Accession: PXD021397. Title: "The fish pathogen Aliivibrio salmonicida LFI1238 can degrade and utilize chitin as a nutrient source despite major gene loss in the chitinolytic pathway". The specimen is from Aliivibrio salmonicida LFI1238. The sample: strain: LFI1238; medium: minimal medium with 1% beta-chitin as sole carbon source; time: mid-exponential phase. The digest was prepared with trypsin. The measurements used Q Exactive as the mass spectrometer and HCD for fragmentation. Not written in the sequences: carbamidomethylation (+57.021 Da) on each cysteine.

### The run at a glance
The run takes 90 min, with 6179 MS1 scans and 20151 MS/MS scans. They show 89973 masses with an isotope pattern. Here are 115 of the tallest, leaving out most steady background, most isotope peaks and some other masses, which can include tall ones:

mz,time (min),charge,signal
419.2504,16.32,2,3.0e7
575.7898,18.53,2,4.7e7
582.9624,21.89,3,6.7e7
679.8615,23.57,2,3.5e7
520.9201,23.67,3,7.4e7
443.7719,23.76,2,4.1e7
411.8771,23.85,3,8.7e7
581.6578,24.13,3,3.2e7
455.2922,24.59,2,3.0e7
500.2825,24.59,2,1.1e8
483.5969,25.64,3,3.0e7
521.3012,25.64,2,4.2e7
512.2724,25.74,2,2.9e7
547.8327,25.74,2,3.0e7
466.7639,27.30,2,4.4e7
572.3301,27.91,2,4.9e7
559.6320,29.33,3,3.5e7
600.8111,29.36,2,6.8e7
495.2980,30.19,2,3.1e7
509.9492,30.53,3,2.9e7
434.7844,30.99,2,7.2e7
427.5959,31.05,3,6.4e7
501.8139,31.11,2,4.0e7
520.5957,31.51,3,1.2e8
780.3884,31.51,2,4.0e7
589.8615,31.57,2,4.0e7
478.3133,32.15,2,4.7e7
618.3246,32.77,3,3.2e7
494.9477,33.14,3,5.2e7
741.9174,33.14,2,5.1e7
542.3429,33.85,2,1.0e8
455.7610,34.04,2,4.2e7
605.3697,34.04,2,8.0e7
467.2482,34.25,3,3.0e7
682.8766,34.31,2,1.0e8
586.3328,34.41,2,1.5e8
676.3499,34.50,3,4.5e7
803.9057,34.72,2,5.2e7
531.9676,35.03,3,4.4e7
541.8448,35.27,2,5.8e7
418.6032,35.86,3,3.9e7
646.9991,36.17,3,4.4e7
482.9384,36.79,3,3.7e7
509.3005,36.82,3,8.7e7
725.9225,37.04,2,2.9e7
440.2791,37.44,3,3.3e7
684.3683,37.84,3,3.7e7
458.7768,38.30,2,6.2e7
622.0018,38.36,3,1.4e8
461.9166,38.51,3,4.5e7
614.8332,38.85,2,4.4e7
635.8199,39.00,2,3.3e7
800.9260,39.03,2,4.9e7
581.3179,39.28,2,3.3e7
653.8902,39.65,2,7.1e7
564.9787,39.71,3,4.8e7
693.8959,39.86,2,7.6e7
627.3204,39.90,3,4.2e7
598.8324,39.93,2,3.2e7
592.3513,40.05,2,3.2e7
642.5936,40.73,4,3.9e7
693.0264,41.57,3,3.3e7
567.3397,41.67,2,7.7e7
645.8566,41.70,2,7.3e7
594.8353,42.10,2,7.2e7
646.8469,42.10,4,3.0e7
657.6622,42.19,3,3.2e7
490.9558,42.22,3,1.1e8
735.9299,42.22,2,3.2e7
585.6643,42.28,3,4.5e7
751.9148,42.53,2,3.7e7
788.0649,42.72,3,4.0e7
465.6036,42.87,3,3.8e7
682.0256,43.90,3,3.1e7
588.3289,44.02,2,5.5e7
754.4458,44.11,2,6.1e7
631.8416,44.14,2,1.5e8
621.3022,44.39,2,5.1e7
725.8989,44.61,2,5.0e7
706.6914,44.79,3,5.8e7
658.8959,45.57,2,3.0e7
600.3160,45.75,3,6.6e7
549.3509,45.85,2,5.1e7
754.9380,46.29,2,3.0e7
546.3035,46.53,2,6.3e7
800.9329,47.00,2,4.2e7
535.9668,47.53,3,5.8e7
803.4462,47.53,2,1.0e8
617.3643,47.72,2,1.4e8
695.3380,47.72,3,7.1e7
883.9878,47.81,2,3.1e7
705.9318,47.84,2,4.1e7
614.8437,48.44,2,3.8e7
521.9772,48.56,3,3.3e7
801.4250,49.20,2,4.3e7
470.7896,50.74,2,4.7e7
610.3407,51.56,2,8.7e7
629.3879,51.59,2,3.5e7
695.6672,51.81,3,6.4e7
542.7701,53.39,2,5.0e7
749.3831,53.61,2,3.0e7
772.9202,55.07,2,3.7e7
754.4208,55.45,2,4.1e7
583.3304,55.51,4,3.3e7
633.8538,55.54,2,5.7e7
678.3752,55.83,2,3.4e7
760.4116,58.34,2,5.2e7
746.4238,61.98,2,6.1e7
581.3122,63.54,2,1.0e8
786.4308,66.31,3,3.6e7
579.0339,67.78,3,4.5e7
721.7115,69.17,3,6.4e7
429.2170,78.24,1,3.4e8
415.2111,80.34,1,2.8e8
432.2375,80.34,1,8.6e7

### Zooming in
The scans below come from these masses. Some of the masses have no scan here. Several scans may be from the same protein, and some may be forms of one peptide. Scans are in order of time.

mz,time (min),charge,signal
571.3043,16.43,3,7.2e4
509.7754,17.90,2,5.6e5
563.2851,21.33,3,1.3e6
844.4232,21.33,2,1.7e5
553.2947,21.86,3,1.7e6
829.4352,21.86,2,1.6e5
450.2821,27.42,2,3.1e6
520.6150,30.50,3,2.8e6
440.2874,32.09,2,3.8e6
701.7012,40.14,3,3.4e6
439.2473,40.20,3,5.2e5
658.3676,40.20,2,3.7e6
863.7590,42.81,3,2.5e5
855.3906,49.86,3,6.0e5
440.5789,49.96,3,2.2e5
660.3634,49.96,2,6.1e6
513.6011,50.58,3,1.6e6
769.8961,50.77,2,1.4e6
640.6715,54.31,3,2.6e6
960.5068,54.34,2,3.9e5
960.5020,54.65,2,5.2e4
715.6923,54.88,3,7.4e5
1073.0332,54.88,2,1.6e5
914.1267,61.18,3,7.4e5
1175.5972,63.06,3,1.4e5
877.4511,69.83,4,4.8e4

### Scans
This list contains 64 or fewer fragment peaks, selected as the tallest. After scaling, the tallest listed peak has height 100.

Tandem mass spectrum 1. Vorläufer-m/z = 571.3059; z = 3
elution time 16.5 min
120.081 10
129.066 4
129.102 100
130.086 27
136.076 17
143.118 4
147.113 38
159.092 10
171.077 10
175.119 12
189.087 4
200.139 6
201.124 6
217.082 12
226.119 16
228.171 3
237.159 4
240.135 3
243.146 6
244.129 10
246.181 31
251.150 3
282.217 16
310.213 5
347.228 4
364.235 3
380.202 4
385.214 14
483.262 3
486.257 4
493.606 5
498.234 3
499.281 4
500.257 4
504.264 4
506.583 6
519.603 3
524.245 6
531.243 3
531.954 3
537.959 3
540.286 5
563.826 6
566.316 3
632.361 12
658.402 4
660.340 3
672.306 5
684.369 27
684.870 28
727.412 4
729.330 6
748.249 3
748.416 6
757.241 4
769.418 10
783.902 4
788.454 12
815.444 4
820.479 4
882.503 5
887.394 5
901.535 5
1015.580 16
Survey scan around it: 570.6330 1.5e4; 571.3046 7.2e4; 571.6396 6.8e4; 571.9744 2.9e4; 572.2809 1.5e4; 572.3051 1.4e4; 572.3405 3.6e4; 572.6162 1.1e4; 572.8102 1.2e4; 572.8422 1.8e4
Peak annotations: 129.102 is y1-H2O, 130.086 is y1-NH3, 147.113 is y1, 159.092 is immonium W, 189.087 is a2, 217.082 is b2, 228.171 is y2-H2O, 246.181 is y2, 364.235 is int. LLH, 385.214 is y6++, 486.257 is y4-H2O, 499.281 is y12+++, 504.264 is y4, 524.245 is int. HKEE, 531.243 is b5, 632.361 is y5, 660.340 is b11-H2O++, 684.369 is y11++, 684.870 is y11++ M+1, 748.416 is y12++, 769.418 is y6, 882.503 is y7
What it could be: {"TDKGEWLLHKEEVK": 0.99}

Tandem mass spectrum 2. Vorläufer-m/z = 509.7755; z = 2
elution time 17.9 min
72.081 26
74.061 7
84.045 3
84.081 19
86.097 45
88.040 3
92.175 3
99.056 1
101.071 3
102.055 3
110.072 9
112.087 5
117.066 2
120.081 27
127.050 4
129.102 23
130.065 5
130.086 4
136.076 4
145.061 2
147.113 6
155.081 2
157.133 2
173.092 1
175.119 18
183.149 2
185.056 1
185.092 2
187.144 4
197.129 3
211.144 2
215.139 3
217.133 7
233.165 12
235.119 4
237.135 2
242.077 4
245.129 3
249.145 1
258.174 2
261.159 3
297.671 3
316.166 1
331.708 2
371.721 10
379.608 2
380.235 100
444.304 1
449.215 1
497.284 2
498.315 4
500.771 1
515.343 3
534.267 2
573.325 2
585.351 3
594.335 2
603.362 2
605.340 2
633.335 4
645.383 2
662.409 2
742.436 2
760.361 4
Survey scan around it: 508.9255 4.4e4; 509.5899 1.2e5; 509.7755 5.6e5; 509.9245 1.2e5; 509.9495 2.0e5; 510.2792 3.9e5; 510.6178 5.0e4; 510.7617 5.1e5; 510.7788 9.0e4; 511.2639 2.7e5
Peak annotations: 86.097 is immonium L/I, 88.040 is immonium D, 112.087 is immonium R-NH3, 117.066 is a2, 120.081 is immonium F, 127.050 is b2-H2O, 145.061 is b2, 175.119 is y1, 217.133 is int. PF-CO, 242.077 is b3-H2O, 245.129 is int. PF, 258.174 is y4++, 316.166 is int. PFA, 331.708 is y5++, 371.721 is y6-NH3++, 380.235 is y6++, 444.304 is y3, 498.315 is y4-NH3, 500.771 is prec-H2O++, 515.343 is y4, 585.351 is int. PFALR, 645.383 is y5-NH3, 662.409 is y5, 742.436 is y6-NH3
What it could be: {"GSDPFALRR": 0.99}
Apparently also in the isolation window: ERFTVLTSPHVNK/3 at m/z 509.95, with 147.113 is y1, 497.284 is y4, 534.267 is b4, 594.335 is y5, 633.335 is b5

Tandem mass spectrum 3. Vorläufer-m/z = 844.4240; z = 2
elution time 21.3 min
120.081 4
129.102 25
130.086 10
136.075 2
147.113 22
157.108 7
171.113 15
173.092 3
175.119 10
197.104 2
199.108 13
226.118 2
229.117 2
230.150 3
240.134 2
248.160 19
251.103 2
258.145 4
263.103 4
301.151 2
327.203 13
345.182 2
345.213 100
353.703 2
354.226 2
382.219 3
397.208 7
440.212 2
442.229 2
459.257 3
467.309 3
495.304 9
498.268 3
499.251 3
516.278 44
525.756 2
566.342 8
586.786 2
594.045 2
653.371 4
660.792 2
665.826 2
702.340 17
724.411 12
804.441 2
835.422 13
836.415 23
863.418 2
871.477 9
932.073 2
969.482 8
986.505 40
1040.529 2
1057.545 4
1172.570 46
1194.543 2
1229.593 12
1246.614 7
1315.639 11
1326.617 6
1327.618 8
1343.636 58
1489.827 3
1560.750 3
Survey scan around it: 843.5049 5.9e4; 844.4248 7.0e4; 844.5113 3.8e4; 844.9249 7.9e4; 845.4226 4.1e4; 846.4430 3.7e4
Peak annotations: 120.081 is immonium F, 129.102 is y1-H2O, 130.086 is y1-NH3, 147.113 is y1, 171.113 is int. PT-CO, 197.104 is b2-NH3, 199.108 is int. PT, 226.118 is int. GPA, 230.150 is y2-H2O, 248.160 is y2, 263.103 is int. FD, 327.203 is y3-H2O, 345.213 is y3, 353.703 is b8-H2O++, 354.226 is a4, 382.219 is b4, 442.229 is y4-NH3, 459.257 is y4, 467.309 is a5, 495.304 is b5, 498.268 is y5-H2O, 499.251 is y5-NH3, 516.278 is y5, 566.342 is b6, 586.786 is b12++, 653.371 is b7, 702.340 is y7, 724.411 is b8, 835.422 is prec-H2O++, 871.477 is b9, 969.482 is b10-NH3, 986.505 is b10, 1057.545 is b11, 1172.570 is b12, 1229.593 is b13, 1315.639 is a14, 1326.617 is b14-NH3, 1327.618 is b14-NH3 M+1, 1343.636 is b14
What it could be: {"RGPAIASAFDADGNPTK": 0.99}

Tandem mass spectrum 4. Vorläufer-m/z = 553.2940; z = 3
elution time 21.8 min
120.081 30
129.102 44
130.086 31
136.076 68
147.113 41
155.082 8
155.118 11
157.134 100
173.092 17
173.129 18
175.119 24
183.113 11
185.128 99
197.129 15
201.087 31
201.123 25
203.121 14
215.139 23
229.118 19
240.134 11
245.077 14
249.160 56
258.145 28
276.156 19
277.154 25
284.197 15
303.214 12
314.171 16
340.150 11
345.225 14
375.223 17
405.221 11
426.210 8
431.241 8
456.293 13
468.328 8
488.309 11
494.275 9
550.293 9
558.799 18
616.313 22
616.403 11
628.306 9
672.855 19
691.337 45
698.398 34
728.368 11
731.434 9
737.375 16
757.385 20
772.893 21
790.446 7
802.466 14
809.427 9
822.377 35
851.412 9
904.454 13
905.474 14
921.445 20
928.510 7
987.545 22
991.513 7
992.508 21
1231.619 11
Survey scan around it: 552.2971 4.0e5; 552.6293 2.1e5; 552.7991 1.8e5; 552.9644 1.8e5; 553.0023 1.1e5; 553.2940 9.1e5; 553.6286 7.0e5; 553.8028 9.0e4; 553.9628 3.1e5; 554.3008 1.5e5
Peak annotations: 129.102 is y1-H2O, 130.086 is y1-NH3, 147.113 is y1, 157.134 is a2, 173.092 is int. AE-CO, 185.128 is b2, 201.087 is int. AE, 201.123 is int. LD-CO, 229.118 is int. LD, 245.077 is int. DE, 258.145 is y2-H2O, 276.156 is y2, 314.171 is b3, 375.223 is y3, 488.309 is y4, 494.275 is y9++, 558.799 is y10++, 616.313 is y11++, 616.403 is y5, 672.855 is y12++, 728.368 is y13-H2O++, 731.434 is y6, 737.375 is y13++, 772.893 is y14++, 802.466 is y7, 987.545 is y9, 1231.619 is y11
What it could be: {"IAELDEGQADKIVEK": 0.99}

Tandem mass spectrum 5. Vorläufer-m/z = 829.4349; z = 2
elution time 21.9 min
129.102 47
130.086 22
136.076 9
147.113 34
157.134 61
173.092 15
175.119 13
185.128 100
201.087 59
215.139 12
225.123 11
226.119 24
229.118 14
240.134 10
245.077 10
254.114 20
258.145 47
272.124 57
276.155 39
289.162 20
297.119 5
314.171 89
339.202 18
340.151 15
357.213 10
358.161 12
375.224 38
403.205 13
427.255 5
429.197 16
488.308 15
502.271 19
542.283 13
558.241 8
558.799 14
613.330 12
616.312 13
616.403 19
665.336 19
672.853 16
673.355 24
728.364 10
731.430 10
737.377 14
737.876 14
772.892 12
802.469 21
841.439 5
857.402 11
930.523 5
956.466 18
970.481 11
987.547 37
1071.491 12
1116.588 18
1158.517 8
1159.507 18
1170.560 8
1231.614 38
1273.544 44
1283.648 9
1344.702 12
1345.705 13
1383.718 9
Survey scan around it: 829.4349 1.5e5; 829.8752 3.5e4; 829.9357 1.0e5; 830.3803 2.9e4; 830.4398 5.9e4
The same neutral mass as scan 4, in a different charge state and at about the same time. The peaks in common include that scan's y7, y9, y10++, y11, y11++, y12++, y13++ and y14++.
Peak annotations: 129.102 is y1-H2O, 130.086 is y1-NH3, 147.113 is y1, 157.134 is a2, 173.092 is int. AE-CO, 185.128 is b2, 201.087 is int. AE, 229.118 is int. LD, 245.077 is int. DE, 258.145 is y2-H2O, 276.155 is y2, 314.171 is b3, 340.151 is int. ELD-H2O, 357.213 is y3-H2O, 358.161 is int. ELD, 375.224 is y3, 427.255 is b4, 429.197 is int. AELD, 488.308 is y4, 542.283 is b5, 558.799 is y10++, 616.312 is y11++, 616.403 is y5, 672.853 is y12++, 673.355 is y12++ M+1, 728.364 is y13-H2O++, 731.430 is y6, 737.377 is y13++, 737.876 is y13++ M+1, 772.892 is y14++, 802.469 is y7, 930.523 is y8, 987.547 is y9, 1116.588 is y10, 1170.560 is b11, 1231.614 is y11, 1283.648 is b12, 1344.702 is y12, 1345.705 is y12 M+1
What it could be: {"IAELDEGQADKIVEK": 0.99}

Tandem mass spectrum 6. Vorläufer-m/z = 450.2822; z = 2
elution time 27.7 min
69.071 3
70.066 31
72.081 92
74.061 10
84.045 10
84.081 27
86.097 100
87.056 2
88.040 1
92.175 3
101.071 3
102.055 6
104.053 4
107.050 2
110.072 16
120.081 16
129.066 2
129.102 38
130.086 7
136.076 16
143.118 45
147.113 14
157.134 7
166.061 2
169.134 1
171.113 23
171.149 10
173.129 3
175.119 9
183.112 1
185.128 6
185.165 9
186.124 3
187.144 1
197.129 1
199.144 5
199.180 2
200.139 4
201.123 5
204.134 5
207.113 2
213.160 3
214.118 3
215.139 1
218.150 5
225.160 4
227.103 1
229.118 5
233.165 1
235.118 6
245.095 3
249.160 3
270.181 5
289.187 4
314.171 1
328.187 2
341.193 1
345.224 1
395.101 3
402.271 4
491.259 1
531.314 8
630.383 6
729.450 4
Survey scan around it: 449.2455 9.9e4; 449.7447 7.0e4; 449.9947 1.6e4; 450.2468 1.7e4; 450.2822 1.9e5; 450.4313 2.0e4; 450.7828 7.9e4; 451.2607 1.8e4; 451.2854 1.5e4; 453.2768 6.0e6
Peak annotations: 72.081 is immonium V, 84.045 is immonium E-H2O, 84.081 is immonium K-NH3, 86.097 is immonium L/I, 102.055 is immonium E, 129.102 is y1-H2O, 130.086 is y1-NH3, 143.118 is a2, 147.113 is y1, 157.134 is int. LA-CO, 171.113 is b2, 171.149 is int. VV-CO, 185.128 is int. LA, 185.165 is int. LV-CO, 199.144 is int. VV, 200.139 is y2-H2O, 201.123 is y2-NH3, 213.160 is int. LV, 218.150 is y2, 229.118 is int. VE, 270.181 is b3, 289.187 is y3, 314.171 is int. ELA, 328.187 is int. VVE, 402.271 is y4, 531.314 is y5, 630.383 is y6, 729.450 is y7
What it could be: {"GLVVELAAK": 0.99}

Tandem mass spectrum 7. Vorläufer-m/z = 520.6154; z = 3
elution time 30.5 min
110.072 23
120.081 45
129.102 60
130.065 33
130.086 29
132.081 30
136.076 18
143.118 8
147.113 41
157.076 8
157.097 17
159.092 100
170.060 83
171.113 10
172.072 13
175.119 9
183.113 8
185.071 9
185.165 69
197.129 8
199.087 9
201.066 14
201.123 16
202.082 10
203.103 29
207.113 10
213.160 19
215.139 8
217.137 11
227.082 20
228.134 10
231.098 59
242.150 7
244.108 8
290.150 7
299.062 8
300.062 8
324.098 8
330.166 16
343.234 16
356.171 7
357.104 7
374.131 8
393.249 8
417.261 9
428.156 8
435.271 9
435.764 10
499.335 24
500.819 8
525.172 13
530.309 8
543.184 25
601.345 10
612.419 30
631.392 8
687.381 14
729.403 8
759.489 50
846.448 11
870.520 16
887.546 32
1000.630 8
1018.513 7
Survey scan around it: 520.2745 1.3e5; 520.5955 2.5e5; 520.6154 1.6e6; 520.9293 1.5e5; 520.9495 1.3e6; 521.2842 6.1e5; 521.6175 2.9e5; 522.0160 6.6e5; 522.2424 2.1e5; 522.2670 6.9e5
Peak annotations: 120.081 is immonium F, 129.102 is y1-H2O, 130.086 is y1-NH3, 147.113 is y1, 159.092 is immonium W, 244.108 is b2, 343.234 is y3, 374.131 is int. GNSD, 417.261 is int. FIR, 428.156 is b4-NH3, 435.764 is y7-NH3++, 499.335 is y4, 500.819 is y8++, 543.184 is b5-NH3, 612.419 is y5, 687.381 is y12++, 759.489 is y6, 870.520 is y7-NH3, 887.546 is y7, 1000.630 is y8
What it could be: {"WGNSDIQFIRPVK": 0.99}

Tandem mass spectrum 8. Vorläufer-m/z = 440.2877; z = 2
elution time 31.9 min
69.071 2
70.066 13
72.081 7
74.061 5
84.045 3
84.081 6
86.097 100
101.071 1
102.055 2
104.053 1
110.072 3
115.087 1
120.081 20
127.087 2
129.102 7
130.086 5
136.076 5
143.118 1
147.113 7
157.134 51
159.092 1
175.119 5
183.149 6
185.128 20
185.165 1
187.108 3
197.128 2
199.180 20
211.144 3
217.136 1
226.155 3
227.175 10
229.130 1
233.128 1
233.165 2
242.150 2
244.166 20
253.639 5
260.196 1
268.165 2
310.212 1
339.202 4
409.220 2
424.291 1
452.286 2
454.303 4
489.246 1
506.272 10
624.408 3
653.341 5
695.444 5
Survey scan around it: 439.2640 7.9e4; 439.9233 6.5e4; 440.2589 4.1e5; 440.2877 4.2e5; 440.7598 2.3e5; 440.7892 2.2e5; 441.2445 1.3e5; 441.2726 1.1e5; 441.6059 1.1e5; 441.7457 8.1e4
Peak annotations: 70.066 is immonium P, 84.081 is immonium K-NH3, 86.097 is immonium L/I, 129.102 is y1-H2O, 130.086 is y1-NH3, 147.113 is y1, 157.134 is a2, 183.149 is int. LP-CO, 185.128 is b2, 211.144 is int. LP, 226.155 is y2-H2O, 242.150 is int. LAG, 244.166 is y2, 268.165 is int. GLP, 339.202 is int. AGLP, 454.303 is y4, 624.408 is y6, 695.444 is y7
What it could be: {"ALAGLPIPK": 0.99}

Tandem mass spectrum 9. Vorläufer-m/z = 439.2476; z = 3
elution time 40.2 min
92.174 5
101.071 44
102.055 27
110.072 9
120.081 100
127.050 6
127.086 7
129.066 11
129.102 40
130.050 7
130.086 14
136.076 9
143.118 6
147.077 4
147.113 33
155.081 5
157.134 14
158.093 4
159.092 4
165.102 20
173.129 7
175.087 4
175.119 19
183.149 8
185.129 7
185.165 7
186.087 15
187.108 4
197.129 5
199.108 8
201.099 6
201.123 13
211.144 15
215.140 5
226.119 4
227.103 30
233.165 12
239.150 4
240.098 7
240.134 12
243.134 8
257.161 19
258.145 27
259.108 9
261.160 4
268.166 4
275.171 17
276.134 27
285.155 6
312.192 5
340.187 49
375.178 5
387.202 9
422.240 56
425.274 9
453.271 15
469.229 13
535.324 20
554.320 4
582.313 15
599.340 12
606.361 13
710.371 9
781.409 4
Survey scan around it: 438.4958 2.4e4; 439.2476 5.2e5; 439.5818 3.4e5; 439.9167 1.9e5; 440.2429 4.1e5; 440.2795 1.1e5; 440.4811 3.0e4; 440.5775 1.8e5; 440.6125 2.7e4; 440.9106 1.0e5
Peak annotations: 101.071 is immonium Q, 102.055 is immonium E, 120.081 is immonium F, 129.102 is y1-H2O, 130.086 is y1-NH3, 147.113 is y1, 157.134 is int. AI-CO, 183.149 is a2, 185.129 is int. AI, 199.108 is int. PE-CO, 211.144 is b2, 215.140 is int. EL-CO, 227.103 is int. PE, 233.165 is int. IF-CO, 243.134 is int. EL, 257.161 is y2-H2O, 258.145 is y2-NH3, 261.160 is int. IF, 268.166 is y4++, 275.171 is y2, 276.134 is int. FQ, 312.192 is a3, 340.187 is b3, 422.240 is y3, 425.274 is a4, 453.271 is b4, 469.229 is int. PELE, 535.324 is y4, 554.320 is a5, 582.313 is b5, 606.361 is y5, 710.371 is b6, 781.409 is b7
What it could be: {"LPELEQAIFQK": 0.98}

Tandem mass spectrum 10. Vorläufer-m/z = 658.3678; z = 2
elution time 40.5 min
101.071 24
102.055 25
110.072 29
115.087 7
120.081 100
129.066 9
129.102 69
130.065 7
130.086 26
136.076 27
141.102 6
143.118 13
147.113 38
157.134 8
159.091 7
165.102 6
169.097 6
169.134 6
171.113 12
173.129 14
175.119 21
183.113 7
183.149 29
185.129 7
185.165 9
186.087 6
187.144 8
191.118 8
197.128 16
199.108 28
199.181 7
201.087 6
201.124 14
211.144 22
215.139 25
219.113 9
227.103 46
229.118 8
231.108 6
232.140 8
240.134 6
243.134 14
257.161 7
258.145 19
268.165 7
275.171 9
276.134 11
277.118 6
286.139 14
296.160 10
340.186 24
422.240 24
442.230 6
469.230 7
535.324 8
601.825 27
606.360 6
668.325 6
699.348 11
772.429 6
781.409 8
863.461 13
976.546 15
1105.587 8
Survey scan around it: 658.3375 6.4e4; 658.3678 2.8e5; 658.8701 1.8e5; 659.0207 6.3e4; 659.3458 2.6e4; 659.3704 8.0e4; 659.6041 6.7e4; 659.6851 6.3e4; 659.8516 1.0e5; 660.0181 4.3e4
Same neutral mass as scan 9, at another charge and at about the same time. Recurring here: scan 9's b2, b3, b7, y1, y2, y3, y4 and y5.
Peak annotations: 101.071 is immonium Q, 102.055 is immonium E, 120.081 is immonium F, 129.102 is y1-H2O, 130.086 is y1-NH3, 147.113 is y1, 183.149 is a2, 211.144 is b2, 257.161 is y2-H2O, 258.145 is y2-NH3, 275.171 is y2, 340.186 is b3, 422.240 is y3, 442.230 is int. LEQA, 469.230 is int. PELE, 535.324 is y4, 601.825 is y10++, 606.360 is y5, 668.325 is int. PELEQA, 781.409 is b7, 863.461 is y7, 976.546 is y8, 1105.587 is y9
What it could be: {"LPELEQAIFQK": 0.99}

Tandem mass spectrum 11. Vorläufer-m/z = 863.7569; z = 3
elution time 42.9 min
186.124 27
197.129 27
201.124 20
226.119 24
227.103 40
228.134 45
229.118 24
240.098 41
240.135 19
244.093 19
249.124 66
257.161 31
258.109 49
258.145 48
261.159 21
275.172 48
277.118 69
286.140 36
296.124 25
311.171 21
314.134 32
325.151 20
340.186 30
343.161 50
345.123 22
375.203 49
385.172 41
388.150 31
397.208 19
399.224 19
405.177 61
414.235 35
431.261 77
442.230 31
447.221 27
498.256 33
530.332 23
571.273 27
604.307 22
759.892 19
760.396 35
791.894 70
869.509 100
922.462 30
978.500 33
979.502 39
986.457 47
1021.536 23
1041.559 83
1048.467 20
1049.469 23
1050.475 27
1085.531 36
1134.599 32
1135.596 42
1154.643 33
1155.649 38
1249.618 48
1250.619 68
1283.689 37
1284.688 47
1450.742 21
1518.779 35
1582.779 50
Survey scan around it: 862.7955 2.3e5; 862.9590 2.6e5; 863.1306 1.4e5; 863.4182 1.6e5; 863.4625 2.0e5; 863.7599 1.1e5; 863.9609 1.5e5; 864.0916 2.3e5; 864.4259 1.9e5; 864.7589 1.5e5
Peak annotations: 249.124 is a2, 257.161 is y2-H2O, 258.145 is y2-NH3, 275.172 is y2, 277.118 is b2, 296.124 is int. PSE-H2O, 311.171 is int. NVP, 314.134 is int. PSE, 375.203 is int. FLN, 385.172 is int. PSEA, 388.150 is b3-NH3, 405.177 is b3, 447.221 is y4, 498.256 is int. PSEAL, 759.892 is y14-CH4SO++, 760.396 is y14-CH4SO++ M+1, 791.894 is y14++, 922.462 is y8-CH4SO, 986.457 is y8, 1021.536 is y9-CH4SO, 1085.531 is y9, 1518.779 is y14-CH4SO, 1582.779 is y14
What it could be: {"FEQEFLNVPSEALVYTM[+15.9949]KGDQK": 0.90}
Apparently also in the isolation window: GDLGVEIGDPELVGVQK/2 at m/z 862.96, with 286.140 is b3, 343.161 is b4, 431.261 is y4, 442.230 is b5, 530.332 is y5, 571.273 is b6, 869.509 is y8, 1041.559 is y10, 1154.643 is y11, 1283.689 is y12, 1450.742 is b15

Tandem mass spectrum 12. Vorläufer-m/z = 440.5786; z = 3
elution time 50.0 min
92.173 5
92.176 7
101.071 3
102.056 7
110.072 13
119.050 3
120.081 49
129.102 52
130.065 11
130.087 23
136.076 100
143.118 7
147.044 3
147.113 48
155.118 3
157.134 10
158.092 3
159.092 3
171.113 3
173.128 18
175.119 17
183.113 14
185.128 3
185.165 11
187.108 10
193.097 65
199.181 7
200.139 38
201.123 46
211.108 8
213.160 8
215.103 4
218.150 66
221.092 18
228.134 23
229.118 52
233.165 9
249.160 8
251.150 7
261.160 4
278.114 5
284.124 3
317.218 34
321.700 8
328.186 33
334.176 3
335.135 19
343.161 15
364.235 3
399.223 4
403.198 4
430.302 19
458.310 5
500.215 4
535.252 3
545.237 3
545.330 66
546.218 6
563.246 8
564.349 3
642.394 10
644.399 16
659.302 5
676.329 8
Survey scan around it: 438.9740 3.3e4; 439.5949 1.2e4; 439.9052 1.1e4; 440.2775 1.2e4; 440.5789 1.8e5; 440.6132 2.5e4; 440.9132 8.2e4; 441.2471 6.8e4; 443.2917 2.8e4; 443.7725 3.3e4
Peak annotations: 129.102 is y1-H2O, 130.087 is y1-NH3, 136.076 is immonium Y, 143.118 is int. VA-CO, 147.113 is y1, 171.113 is int. VA, 185.165 is int. LV-CO, 187.108 is int. VD-CO, 193.097 is a2, 200.139 is y2-H2O, 201.123 is y2-NH3, 213.160 is int. LV, 215.103 is int. VD, 218.150 is y2, 221.092 is b2, 228.134 is int. NL, 229.118 is int. LD, 278.114 is int. YN, 317.218 is y3, 328.186 is int. DLV, 335.135 is b3, 343.161 is int. NLD, 399.223 is int. DLVA, 430.302 is y4, 535.252 is a5, 545.237 is b5-H2O, 545.330 is y5, 546.218 is b5-NH3, 563.246 is b5, 644.399 is y6, 659.302 is b6-NH3, 676.329 is b6
What it could be: {"GYNLDLVDLVAK": 0.99}

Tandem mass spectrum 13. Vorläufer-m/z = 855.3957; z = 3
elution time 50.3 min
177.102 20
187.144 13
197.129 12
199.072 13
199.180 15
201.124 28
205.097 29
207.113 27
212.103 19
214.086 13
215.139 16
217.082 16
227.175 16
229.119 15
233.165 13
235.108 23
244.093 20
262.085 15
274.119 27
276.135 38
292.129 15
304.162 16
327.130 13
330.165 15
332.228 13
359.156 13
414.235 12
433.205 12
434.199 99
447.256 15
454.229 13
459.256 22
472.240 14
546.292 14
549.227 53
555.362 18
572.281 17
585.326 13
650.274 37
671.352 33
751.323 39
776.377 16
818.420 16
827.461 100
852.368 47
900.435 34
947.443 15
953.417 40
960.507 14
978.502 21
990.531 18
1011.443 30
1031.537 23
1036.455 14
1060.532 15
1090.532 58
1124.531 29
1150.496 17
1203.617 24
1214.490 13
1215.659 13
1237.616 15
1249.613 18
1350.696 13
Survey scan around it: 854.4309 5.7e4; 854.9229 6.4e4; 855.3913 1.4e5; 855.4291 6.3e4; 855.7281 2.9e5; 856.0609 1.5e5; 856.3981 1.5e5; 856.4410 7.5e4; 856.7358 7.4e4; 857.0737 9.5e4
Peak annotations: 304.162 is y2, 414.235 is y7++, 433.205 is y3, 546.292 is y4, 827.461 is y7, 990.531 is y8
What it could be: {"FM[+15.9949]GESEFTIDSADQYPAILEER": 0.60}

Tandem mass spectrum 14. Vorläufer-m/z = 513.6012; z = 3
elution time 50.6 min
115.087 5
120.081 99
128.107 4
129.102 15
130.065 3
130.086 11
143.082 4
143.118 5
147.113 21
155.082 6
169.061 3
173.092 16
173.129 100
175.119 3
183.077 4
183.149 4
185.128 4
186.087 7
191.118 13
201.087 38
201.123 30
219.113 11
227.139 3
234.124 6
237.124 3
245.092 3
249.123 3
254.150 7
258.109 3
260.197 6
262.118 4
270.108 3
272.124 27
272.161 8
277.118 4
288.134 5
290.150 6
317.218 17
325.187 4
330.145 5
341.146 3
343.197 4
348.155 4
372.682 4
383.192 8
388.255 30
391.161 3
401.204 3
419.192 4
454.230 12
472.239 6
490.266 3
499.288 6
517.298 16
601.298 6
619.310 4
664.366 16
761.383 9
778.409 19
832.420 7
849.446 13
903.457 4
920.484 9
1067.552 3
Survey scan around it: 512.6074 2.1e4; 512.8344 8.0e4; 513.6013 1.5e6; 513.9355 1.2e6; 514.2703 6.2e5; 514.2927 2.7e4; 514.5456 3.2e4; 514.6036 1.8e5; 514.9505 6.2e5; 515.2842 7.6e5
Peak annotations: 115.087 is int. AA-CO, 120.081 is immonium F, 129.102 is y1-H2O, 130.086 is y1-NH3, 143.082 is int. AA, 147.113 is y1, 173.092 is int. AE-CO, 173.129 is a2, 183.077 is int. AE-H2O, 185.128 is int. LA, 186.087 is int. AN, 191.118 is int. AF-CO, 201.087 is int. AE, 201.123 is b2, 219.113 is int. AF, 234.124 is int. NF-CO, 249.123 is int. FE-CO, 254.150 is b3-H2O, 258.109 is int. EAG, 260.197 is y2, 262.118 is int. NF, 272.124 is int. AEA, 272.161 is b3, 277.118 is int. FE, 290.150 is int. AFA, 317.218 is y3, 330.145 is int. EAF-H2O, 348.155 is int. EAF, 383.192 is b4-H2O, 388.255 is y4, 391.161 is int. NFE, 401.204 is b4, 419.192 is int. AEAF, 454.230 is b5-H2O, 472.239 is b5, 499.288 is y5-H2O, 517.298 is y5, 601.298 is b6-H2O, 619.310 is b6, 664.366 is y6, 761.383 is b8, 778.409 is y7, 832.420 is y8-NH3, 849.446 is y8, 903.457 is y9-NH3, 920.484 is y9, 1067.552 is y10
What it could be: {"SLAEAFAANFEAGLK": 0.99}

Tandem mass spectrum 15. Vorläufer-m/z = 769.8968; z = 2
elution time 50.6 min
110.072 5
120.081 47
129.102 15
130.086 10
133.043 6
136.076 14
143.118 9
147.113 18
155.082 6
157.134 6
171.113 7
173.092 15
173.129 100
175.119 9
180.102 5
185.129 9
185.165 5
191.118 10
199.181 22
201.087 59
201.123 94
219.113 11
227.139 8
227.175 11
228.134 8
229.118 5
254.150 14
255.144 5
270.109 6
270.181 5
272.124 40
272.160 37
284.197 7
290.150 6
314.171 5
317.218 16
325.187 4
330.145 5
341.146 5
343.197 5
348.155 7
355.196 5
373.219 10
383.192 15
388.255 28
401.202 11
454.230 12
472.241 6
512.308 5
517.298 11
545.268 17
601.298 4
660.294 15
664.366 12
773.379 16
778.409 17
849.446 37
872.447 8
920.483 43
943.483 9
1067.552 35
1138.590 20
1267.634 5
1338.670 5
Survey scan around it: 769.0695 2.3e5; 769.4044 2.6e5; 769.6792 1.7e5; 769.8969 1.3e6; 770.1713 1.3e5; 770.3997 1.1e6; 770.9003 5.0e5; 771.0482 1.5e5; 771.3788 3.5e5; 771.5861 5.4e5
Same neutral mass as scan 14, at another charge and at about the same time. Shared peaks include scan 14's y3, y4, y5, y6, y7, y8, y9 and y10.
Peak annotations: 120.081 is immonium F, 129.102 is y1-H2O, 130.086 is y1-NH3, 143.118 is int. GL-CO, 147.113 is y1, 157.134 is int. LA-CO, 171.113 is int. GL, 173.092 is int. AE-CO, 173.129 is a2, 185.129 is int. LA, 191.118 is int. AF-CO, 201.087 is int. AE, 201.123 is b2, 219.113 is int. AF, 254.150 is b3-H2O, 272.124 is int. AEA, 272.160 is b3, 290.150 is int. AFA, 314.171 is int. LAE, 317.218 is y3, 330.145 is int. EAF-H2O, 348.155 is int. EAF, 383.192 is b4-H2O, 388.255 is y4, 401.202 is b4, 454.230 is b5-H2O, 472.241 is b5, 517.298 is y5, 601.298 is b6-H2O, 664.366 is y6, 778.409 is y7, 849.446 is y8, 920.483 is y9, 1067.552 is y10, 1138.590 is y11, 1267.634 is y12, 1338.670 is y13
What it could be: {"SLAEAFAANFEAGLK": 0.99}

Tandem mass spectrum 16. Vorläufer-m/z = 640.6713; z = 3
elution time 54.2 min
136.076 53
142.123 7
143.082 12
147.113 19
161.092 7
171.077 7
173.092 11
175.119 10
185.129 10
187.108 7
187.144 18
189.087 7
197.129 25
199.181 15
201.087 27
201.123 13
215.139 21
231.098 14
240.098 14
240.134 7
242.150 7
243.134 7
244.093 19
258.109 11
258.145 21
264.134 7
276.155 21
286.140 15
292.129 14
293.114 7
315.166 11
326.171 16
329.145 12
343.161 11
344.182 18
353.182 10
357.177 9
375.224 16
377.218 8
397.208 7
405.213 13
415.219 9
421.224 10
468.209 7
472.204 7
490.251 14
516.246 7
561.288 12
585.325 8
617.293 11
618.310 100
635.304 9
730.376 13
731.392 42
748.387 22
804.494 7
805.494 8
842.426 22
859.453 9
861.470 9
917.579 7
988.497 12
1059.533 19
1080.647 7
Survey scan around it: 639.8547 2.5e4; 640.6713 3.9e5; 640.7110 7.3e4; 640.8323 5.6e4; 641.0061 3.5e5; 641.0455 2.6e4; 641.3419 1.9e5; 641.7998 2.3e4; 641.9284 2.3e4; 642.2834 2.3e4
Peak annotations: 136.076 is immonium Y, 147.113 is y1, 173.092 is int. AE-CO, 185.129 is int. LA, 187.144 is a2, 197.129 is b2-H2O, 201.087 is int. AE, 215.139 is b2, 231.098 is int. TE, 240.098 is int. EQ-H2O, 242.150 is int. QI, 243.134 is int. EL, 244.093 is int. GAD, 258.109 is int. EQ, 258.145 is y2-H2O, 276.155 is y2, 286.140 is int. ADV, 292.129 is int. AGY, 326.171 is b3-H2O, 329.145 is int. AEQ, 343.161 is int. GADV, 344.182 is b3, 357.177 is int. IGAD, 375.224 is y3, 405.213 is int. LAGY, 415.219 is int. TELA, 421.224 is y8-H2O++, 490.251 is y4, 561.288 is y5, 585.325 is b6, 618.310 is y6, 730.376 is b7-H2O, 731.392 is y7, 748.387 is b7, 842.426 is y8-NH3, 859.453 is y8, 861.470 is b8, 988.497 is y9, 1059.533 is y10
What it could be: {"ITELAGYIAEQIGADVEK": 0.98}

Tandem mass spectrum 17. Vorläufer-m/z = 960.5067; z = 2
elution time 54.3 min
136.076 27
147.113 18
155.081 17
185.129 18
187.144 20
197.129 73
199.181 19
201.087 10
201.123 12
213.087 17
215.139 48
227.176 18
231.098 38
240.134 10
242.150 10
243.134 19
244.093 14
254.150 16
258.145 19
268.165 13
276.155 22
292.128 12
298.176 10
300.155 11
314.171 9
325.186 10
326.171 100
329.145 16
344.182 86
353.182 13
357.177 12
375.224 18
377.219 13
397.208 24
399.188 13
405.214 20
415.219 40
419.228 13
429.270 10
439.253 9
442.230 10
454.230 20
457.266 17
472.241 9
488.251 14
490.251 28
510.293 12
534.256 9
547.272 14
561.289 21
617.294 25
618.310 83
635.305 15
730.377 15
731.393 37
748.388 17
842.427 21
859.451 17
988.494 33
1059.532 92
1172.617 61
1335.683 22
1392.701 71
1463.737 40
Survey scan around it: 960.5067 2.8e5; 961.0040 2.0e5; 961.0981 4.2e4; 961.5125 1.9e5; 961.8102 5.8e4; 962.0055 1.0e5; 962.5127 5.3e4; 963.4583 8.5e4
Same neutral mass as scan 16, in a different charge state and at about the same time. The peaks in common include scan 16's y3, y4, y5, y6, y7, y8, y9 and y10.
Peak annotations: 136.076 is immonium Y, 147.113 is y1, 185.129 is int. LA, 187.144 is a2, 197.129 is b2-H2O, 201.087 is int. AE, 213.087 is int. TE-H2O, 215.139 is b2, 231.098 is int. TE, 242.150 is int. QI, 243.134 is int. EL, 244.093 is int. GAD, 258.145 is y2-H2O, 276.155 is y2, 292.128 is int. AGY, 314.171 is int. ELA, 326.171 is b3-H2O, 329.145 is int. AEQ, 344.182 is b3, 357.177 is int. IGAD, 375.224 is y3, 405.214 is int. LAGY, 415.219 is int. TELA, 429.270 is a4, 439.253 is b4-H2O, 442.230 is int. IAEQ, 457.266 is b4, 472.241 is y4-H2O, 490.251 is y4, 510.293 is b5-H2O, 561.289 is y5, 618.310 is y6, 730.377 is b7-H2O, 731.393 is y7, 748.388 is b7, 842.427 is y8-NH3, 859.451 is y8, 988.494 is y9, 1059.532 is y10, 1172.617 is y11, 1335.683 is y12, 1392.701 is y13, 1463.737 is y14
What it could be: {"ITELAGYIAEQIGADVEK": 0.99}

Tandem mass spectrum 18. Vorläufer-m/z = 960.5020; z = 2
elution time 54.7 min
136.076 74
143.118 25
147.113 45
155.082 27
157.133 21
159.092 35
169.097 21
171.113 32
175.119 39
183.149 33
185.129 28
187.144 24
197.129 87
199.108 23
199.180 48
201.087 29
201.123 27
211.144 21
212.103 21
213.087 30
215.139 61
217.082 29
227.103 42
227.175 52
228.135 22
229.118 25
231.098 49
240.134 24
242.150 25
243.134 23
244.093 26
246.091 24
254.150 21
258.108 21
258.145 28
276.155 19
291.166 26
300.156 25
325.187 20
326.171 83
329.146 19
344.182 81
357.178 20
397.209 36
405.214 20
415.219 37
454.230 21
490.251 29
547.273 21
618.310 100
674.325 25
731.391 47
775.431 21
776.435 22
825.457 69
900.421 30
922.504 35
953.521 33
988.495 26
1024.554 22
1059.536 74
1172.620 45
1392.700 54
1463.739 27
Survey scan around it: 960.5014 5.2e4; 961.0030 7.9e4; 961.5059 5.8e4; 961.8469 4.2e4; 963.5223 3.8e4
The same neutral mass as scan 16, in a different charge state and at about the same time. Shared peaks include scan 16's b3, y1, y2, y4, y6, y7, y9 and y10.
Peak annotations: 136.076 is immonium Y, 143.118 is int. IG-CO, 147.113 is y1, 157.133 is int. LA-CO, 171.113 is int. IG, 185.129 is int. LA, 187.144 is a2, 197.129 is b2-H2O, 201.087 is int. AE, 201.123 is int. VE-CO, 213.087 is int. TE-H2O, 215.139 is b2, 229.118 is int. VE, 231.098 is int. TE, 242.150 is int. QI, 243.134 is int. EL, 244.093 is int. GAD, 258.108 is int. EQ, 258.145 is y2-H2O, 276.155 is y2, 326.171 is b3-H2O, 329.146 is int. AEQ, 344.182 is b3, 357.178 is int. IGAD, 405.214 is int. LAGY, 415.219 is int. TELA, 490.251 is y4, 618.310 is y6, 731.391 is y7, 988.495 is y9, 1059.536 is y10, 1172.620 is y11, 1392.700 is y13, 1463.739 is y14
What it could be: {"ITELAGYIAEQIGADVEK": 0.99}

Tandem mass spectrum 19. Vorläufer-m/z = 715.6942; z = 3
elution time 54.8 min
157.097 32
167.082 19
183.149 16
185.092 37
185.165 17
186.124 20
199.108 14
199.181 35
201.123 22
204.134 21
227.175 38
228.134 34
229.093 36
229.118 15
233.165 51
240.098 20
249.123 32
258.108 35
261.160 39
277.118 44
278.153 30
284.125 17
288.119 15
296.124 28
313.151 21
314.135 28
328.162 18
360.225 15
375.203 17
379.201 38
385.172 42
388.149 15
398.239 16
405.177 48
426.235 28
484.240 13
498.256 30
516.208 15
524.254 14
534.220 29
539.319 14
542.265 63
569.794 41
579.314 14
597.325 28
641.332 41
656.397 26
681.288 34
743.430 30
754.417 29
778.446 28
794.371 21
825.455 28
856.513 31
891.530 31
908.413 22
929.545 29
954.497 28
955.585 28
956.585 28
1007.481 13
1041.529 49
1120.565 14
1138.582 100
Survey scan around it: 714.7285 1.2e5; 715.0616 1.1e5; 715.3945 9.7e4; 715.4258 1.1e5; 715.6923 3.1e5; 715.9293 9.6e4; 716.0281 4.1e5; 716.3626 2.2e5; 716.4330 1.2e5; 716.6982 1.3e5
Compared with scan 11, this peptide measures about 444.19 Da lighter. Recurring here: that scan's b2 and b3. Moved by the same mass, divided by the ion's charge: that scan's y8 to 542.265 (y4 here), y9 to 641.332 (y5 here), y14 to 1138.582 (y10 here), y14++ to 569.794 (y10++ here).
Peak annotations: 157.097 is int. PS-CO, 167.082 is int. PS-H2O, 185.092 is int. PS, 228.134 is int. LN, 233.165 is int. FL-CO, 240.098 is int. EQ-H2O, 249.123 is a2, 258.108 is int. EQ, 261.160 is int. FL, 277.118 is b2, 278.153 is y2, 288.119 is int. SEA, 296.124 is int. PSE-H2O, 314.135 is int. PSE, 375.203 is int. FLN, 379.201 is y3, 385.172 is int. PSEA, 388.149 is b3-NH3, 405.177 is b3, 498.256 is int. PSEAL, 516.208 is b4-H2O, 524.254 is y4-H2O, 534.220 is b4, 542.265 is y4, 569.794 is y10++, 597.325 is int. PSEALV, 641.332 is y5, 681.288 is b5, 754.417 is y6, 794.371 is b6, 825.455 is y7, 908.413 is b7, 954.497 is y8, 1007.481 is b8, 1041.529 is y9, 1120.565 is y10-H2O, 1138.582 is y10
What it could be: {"FEQEFLNVPSEALVYTMK": 0.99}
Apparently also in the isolation window: IPTNIITGFLGVGK/2 at m/z 715.43, with 204.134 is y2, 360.225 is y4, 426.235 is b4, 539.319 is b5, 778.446 is y8, 891.530 is y9

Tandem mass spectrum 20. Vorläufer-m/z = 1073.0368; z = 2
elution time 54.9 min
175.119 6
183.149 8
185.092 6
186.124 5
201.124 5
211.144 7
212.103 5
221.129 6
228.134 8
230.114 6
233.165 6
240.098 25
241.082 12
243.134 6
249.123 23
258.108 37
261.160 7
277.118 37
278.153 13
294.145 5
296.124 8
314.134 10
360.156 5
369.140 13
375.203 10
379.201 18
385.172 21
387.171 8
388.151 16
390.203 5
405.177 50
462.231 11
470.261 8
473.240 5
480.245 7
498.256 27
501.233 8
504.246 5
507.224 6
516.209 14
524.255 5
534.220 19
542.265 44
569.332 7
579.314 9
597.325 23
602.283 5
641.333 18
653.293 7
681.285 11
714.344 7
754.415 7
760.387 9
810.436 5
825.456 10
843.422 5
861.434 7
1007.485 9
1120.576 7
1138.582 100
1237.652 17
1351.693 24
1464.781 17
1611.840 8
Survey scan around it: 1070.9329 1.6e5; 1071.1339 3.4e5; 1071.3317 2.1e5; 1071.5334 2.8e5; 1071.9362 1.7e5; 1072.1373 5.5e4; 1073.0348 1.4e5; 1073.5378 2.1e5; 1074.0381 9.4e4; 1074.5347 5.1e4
Same neutral mass as scan 19, in a different charge state and at about the same time. Recurring here: that scan's b8, y2, y3, y4, y5, y6, y7 and y10.
Peak annotations: 185.092 is int. PS, 228.134 is int. LN, 230.114 is int. EQ-CO, 233.165 is int. FL-CO, 240.098 is int. EQ-H2O, 249.123 is a2, 258.108 is int. EQ, 261.160 is int. FL, 277.118 is b2, 278.153 is y2, 296.124 is int. PSE-H2O, 314.134 is int. PSE, 375.203 is int. FLN, 379.201 is y3, 385.172 is int. PSEA, 387.171 is b3-H2O, 388.151 is b3-NH3, 390.203 is int. EFL, 405.177 is b3, 498.256 is int. PSEAL, 504.246 is int. EFLN, 516.209 is b4-H2O, 524.255 is y4-H2O, 534.220 is b4, 542.265 is y4, 597.325 is int. PSEALV, 641.333 is y5, 653.293 is a5, 681.285 is b5, 754.415 is y6, 825.456 is y7, 1007.485 is b8, 1120.576 is y10-H2O, 1138.582 is y10, 1237.652 is y11, 1351.693 is y12, 1464.781 is y13, 1611.840 is y14
What it could be: {"FEQEFLNVPSEALVYTMK": 0.99}

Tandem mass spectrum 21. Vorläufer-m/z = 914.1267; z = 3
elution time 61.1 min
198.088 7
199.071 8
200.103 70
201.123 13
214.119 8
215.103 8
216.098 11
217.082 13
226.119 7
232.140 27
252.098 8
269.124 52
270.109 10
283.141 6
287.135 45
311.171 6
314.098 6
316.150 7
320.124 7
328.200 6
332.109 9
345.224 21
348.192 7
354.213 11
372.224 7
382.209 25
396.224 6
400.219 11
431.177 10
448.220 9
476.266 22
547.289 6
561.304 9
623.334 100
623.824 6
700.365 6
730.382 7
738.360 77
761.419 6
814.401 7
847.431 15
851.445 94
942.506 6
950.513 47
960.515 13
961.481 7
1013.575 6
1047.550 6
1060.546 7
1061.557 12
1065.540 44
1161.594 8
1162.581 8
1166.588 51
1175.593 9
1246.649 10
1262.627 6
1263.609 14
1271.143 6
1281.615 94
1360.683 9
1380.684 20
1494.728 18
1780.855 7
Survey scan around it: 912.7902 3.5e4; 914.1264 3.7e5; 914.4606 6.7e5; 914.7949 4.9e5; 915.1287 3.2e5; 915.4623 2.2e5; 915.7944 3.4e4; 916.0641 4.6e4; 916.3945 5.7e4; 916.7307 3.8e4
Peak annotations: 198.088 is int. QS-H2O, 199.071 is int. DT-H2O, 200.103 is b2, 201.123 is int. SL, 214.119 is int. NV, 215.103 is int. VD, 216.098 is int. QS, 217.082 is int. DT, 232.140 is y2, 269.124 is b3-H2O, 270.109 is b3-NH3, 287.135 is b3, 314.098 is int. DTD-H2O, 316.150 is int. VDT, 320.124 is int. FGD, 328.200 is y3-NH3, 332.109 is int. DTD, 345.224 is y3, 348.192 is int. SLF, 372.224 is a4, 382.209 is b4-H2O, 400.219 is b4, 431.177 is int. VDTD, 448.220 is int. FGDK, 476.266 is y4, 547.289 is b5, 623.334 is y5, 623.824 is b12++, 730.382 is b14++, 738.360 is y6, 847.431 is b8, 851.445 is y7, 942.506 is b9-H2O, 950.513 is y8, 960.515 is b9, 1061.557 is b10, 1065.540 is y9, 1166.588 is y10, 1246.649 is b12, 1262.627 is y23-NH3++, 1263.609 is y11-H2O, 1271.143 is y23++, 1281.615 is y11, 1360.683 is b13, 1380.684 is y12, 1494.728 is y13, 1780.855 is y16
What it could be: {"AQSLFGDKLTNANVDTDVIDFMLGR": 0.99}

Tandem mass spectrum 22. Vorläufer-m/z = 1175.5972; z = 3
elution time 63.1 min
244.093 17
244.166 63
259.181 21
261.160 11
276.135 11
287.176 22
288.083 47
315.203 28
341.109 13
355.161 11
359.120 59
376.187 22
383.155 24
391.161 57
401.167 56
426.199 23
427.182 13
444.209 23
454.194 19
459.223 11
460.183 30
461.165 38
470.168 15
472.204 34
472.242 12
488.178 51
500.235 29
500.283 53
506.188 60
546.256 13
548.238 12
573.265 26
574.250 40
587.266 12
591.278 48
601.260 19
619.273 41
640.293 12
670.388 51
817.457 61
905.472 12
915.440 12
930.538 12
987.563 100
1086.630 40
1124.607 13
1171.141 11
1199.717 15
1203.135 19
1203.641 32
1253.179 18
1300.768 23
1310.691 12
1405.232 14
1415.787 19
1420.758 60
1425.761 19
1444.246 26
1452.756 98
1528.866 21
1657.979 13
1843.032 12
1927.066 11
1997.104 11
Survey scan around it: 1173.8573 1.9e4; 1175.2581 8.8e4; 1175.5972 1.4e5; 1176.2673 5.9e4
Peak annotations: 244.093 is int. AGD, 244.166 is y2, 261.160 is int. IF, 276.135 is b3, 288.083 is int. GDD, 315.203 is y3, 359.120 is int. AGDD, 391.161 is b4, 401.167 is int. GDDL, 472.242 is int. DKLD, 488.178 is b5-H2O, 500.235 is int. PSTDV, 500.283 is y5, 506.188 is b5, 587.266 is int. PSTDVS, 591.278 is a6, 601.260 is b6-H2O, 619.273 is b6, 670.388 is y7, 817.457 is y8, 930.538 is y9, 987.563 is y10, 1086.630 is y11, 1171.141 is y24-CH4SO++, 1199.717 is y12, 1203.135 is y24++, 1203.641 is y24++ M+1, 1300.768 is y13, 1415.787 is y14, 1420.758 is y29-CH4SO++, 1444.246 is y29-NH3++, 1452.756 is y29++, 1528.866 is y15, 1843.032 is y18, 1997.104 is y20-CH4SO
What it could be: {"FAGDDLPSTDVSASVAM[+15.9949]ADKLDTLVGIFGIGQAPK at M+2": 0.99}

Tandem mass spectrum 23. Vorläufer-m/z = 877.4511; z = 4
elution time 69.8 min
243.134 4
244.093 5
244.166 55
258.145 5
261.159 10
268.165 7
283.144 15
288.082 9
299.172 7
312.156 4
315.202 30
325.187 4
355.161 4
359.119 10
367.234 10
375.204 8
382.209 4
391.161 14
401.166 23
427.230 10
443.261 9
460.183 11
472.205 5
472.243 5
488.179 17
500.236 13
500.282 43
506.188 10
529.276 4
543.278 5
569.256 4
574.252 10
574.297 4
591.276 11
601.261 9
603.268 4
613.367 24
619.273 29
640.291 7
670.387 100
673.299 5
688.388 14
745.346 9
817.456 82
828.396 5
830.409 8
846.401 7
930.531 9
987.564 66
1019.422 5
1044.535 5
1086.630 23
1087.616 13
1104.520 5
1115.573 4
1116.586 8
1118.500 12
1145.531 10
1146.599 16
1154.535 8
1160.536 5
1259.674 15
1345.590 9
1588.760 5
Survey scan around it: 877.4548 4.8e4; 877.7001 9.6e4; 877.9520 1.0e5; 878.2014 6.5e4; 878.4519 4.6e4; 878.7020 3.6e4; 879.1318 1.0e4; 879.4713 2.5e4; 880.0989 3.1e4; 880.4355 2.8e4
Peak annotations: 244.093 is int. AGD, 244.166 is y2, 258.145 is int. VSA, 261.159 is int. IF, 288.082 is int. GDD, 299.172 is int. IGQ, 315.202 is y3, 359.119 is int. AGDD, 375.204 is int. GIFG, 391.161 is b4, 401.166 is int. GDDL, 443.261 is y4, 472.243 is int. DKLD, 488.179 is b5-H2O, 500.236 is int. PSTDV, 500.282 is y5, 506.188 is b5, 591.276 is a6, 601.261 is b6-H2O, 613.367 is y6, 619.273 is b6, 670.387 is y7, 817.456 is y8, 987.564 is y10, 1019.422 is b10, 1086.630 is y11, 1118.500 is b11, 1145.531 is b23-H2O++, 1154.535 is b23++, 1345.590 is b14-H2O
What it could be: {"FAGDDLPSTDVSASVAMADKLDTLVGIFGIGQAPK": 0.90}

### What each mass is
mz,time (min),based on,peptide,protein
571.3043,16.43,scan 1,TDKGEWLLHKEEVK,glyS
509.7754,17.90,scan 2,GSDPFALRR,glyS
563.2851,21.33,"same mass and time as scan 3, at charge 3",RGPAIASAFDADGNPTK,glyS
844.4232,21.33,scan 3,RGPAIASAFDADGNPTK,glyS
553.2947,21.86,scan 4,IAELDEGQADKIVEK,glyS
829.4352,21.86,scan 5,IAELDEGQADKIVEK,glyS
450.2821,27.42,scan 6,GLVVELAAK,glyS
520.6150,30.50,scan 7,WGNSDIQFIRPVK,glyS
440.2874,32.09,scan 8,ALAGLPIPK,glyS
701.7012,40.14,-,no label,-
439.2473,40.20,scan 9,LPELEQAIFQK,glyS
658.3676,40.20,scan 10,LPELEQAIFQK,glyS
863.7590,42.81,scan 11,FEQEFLNVPSEALVYTM[+15.9949]KGDQK,glyS
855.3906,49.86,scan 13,FM[+15.9949]GESEFTIDSADQYPAILEER (uncertain),"glyS, if the peptide is right"
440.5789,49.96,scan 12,GYNLDLVDLVAK,glyS
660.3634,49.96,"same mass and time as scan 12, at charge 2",GYNLDLVDLVAK,glyS
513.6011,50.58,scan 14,SLAEAFAANFEAGLK,glyS
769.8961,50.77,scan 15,SLAEAFAANFEAGLK,glyS
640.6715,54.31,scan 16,ITELAGYIAEQIGADVEK,glyS
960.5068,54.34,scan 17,ITELAGYIAEQIGADVEK,glyS
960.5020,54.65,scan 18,ITELAGYIAEQIGADVEK,glyS
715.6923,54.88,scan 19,FEQEFLNVPSEALVYTMK,glyS
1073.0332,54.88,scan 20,FEQEFLNVPSEALVYTMK,glyS
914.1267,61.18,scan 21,AQSLFGDKLTNANVDTDVIDFMLGR,glyS
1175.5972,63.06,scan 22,FAGDDLPSTDVSASVAM[+15.9949]ADKLDTLVGIFGIGQAPK at M+2,glyS
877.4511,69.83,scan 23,FAGDDLPSTDVSASVAMADKLDTLVGIFGIGQAPK,glyS

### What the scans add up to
- Scans 1, 2, 3, 4, 5, 6, 7, 8, 9, 10, 11, 12, 14, 15, 16, 17, 18, 19, 20, 21, 22 and 23: 15 peptides of Glycine--tRNA ligase beta subunit (glyS, B6EGT3). These scans cover residues 21-35, 57-88, 109-122, 128-145, 149-161, 264-285, 345-355, 367-384, 437-480 and 493-529 of its 688 residues. Scan 13 may belong here too.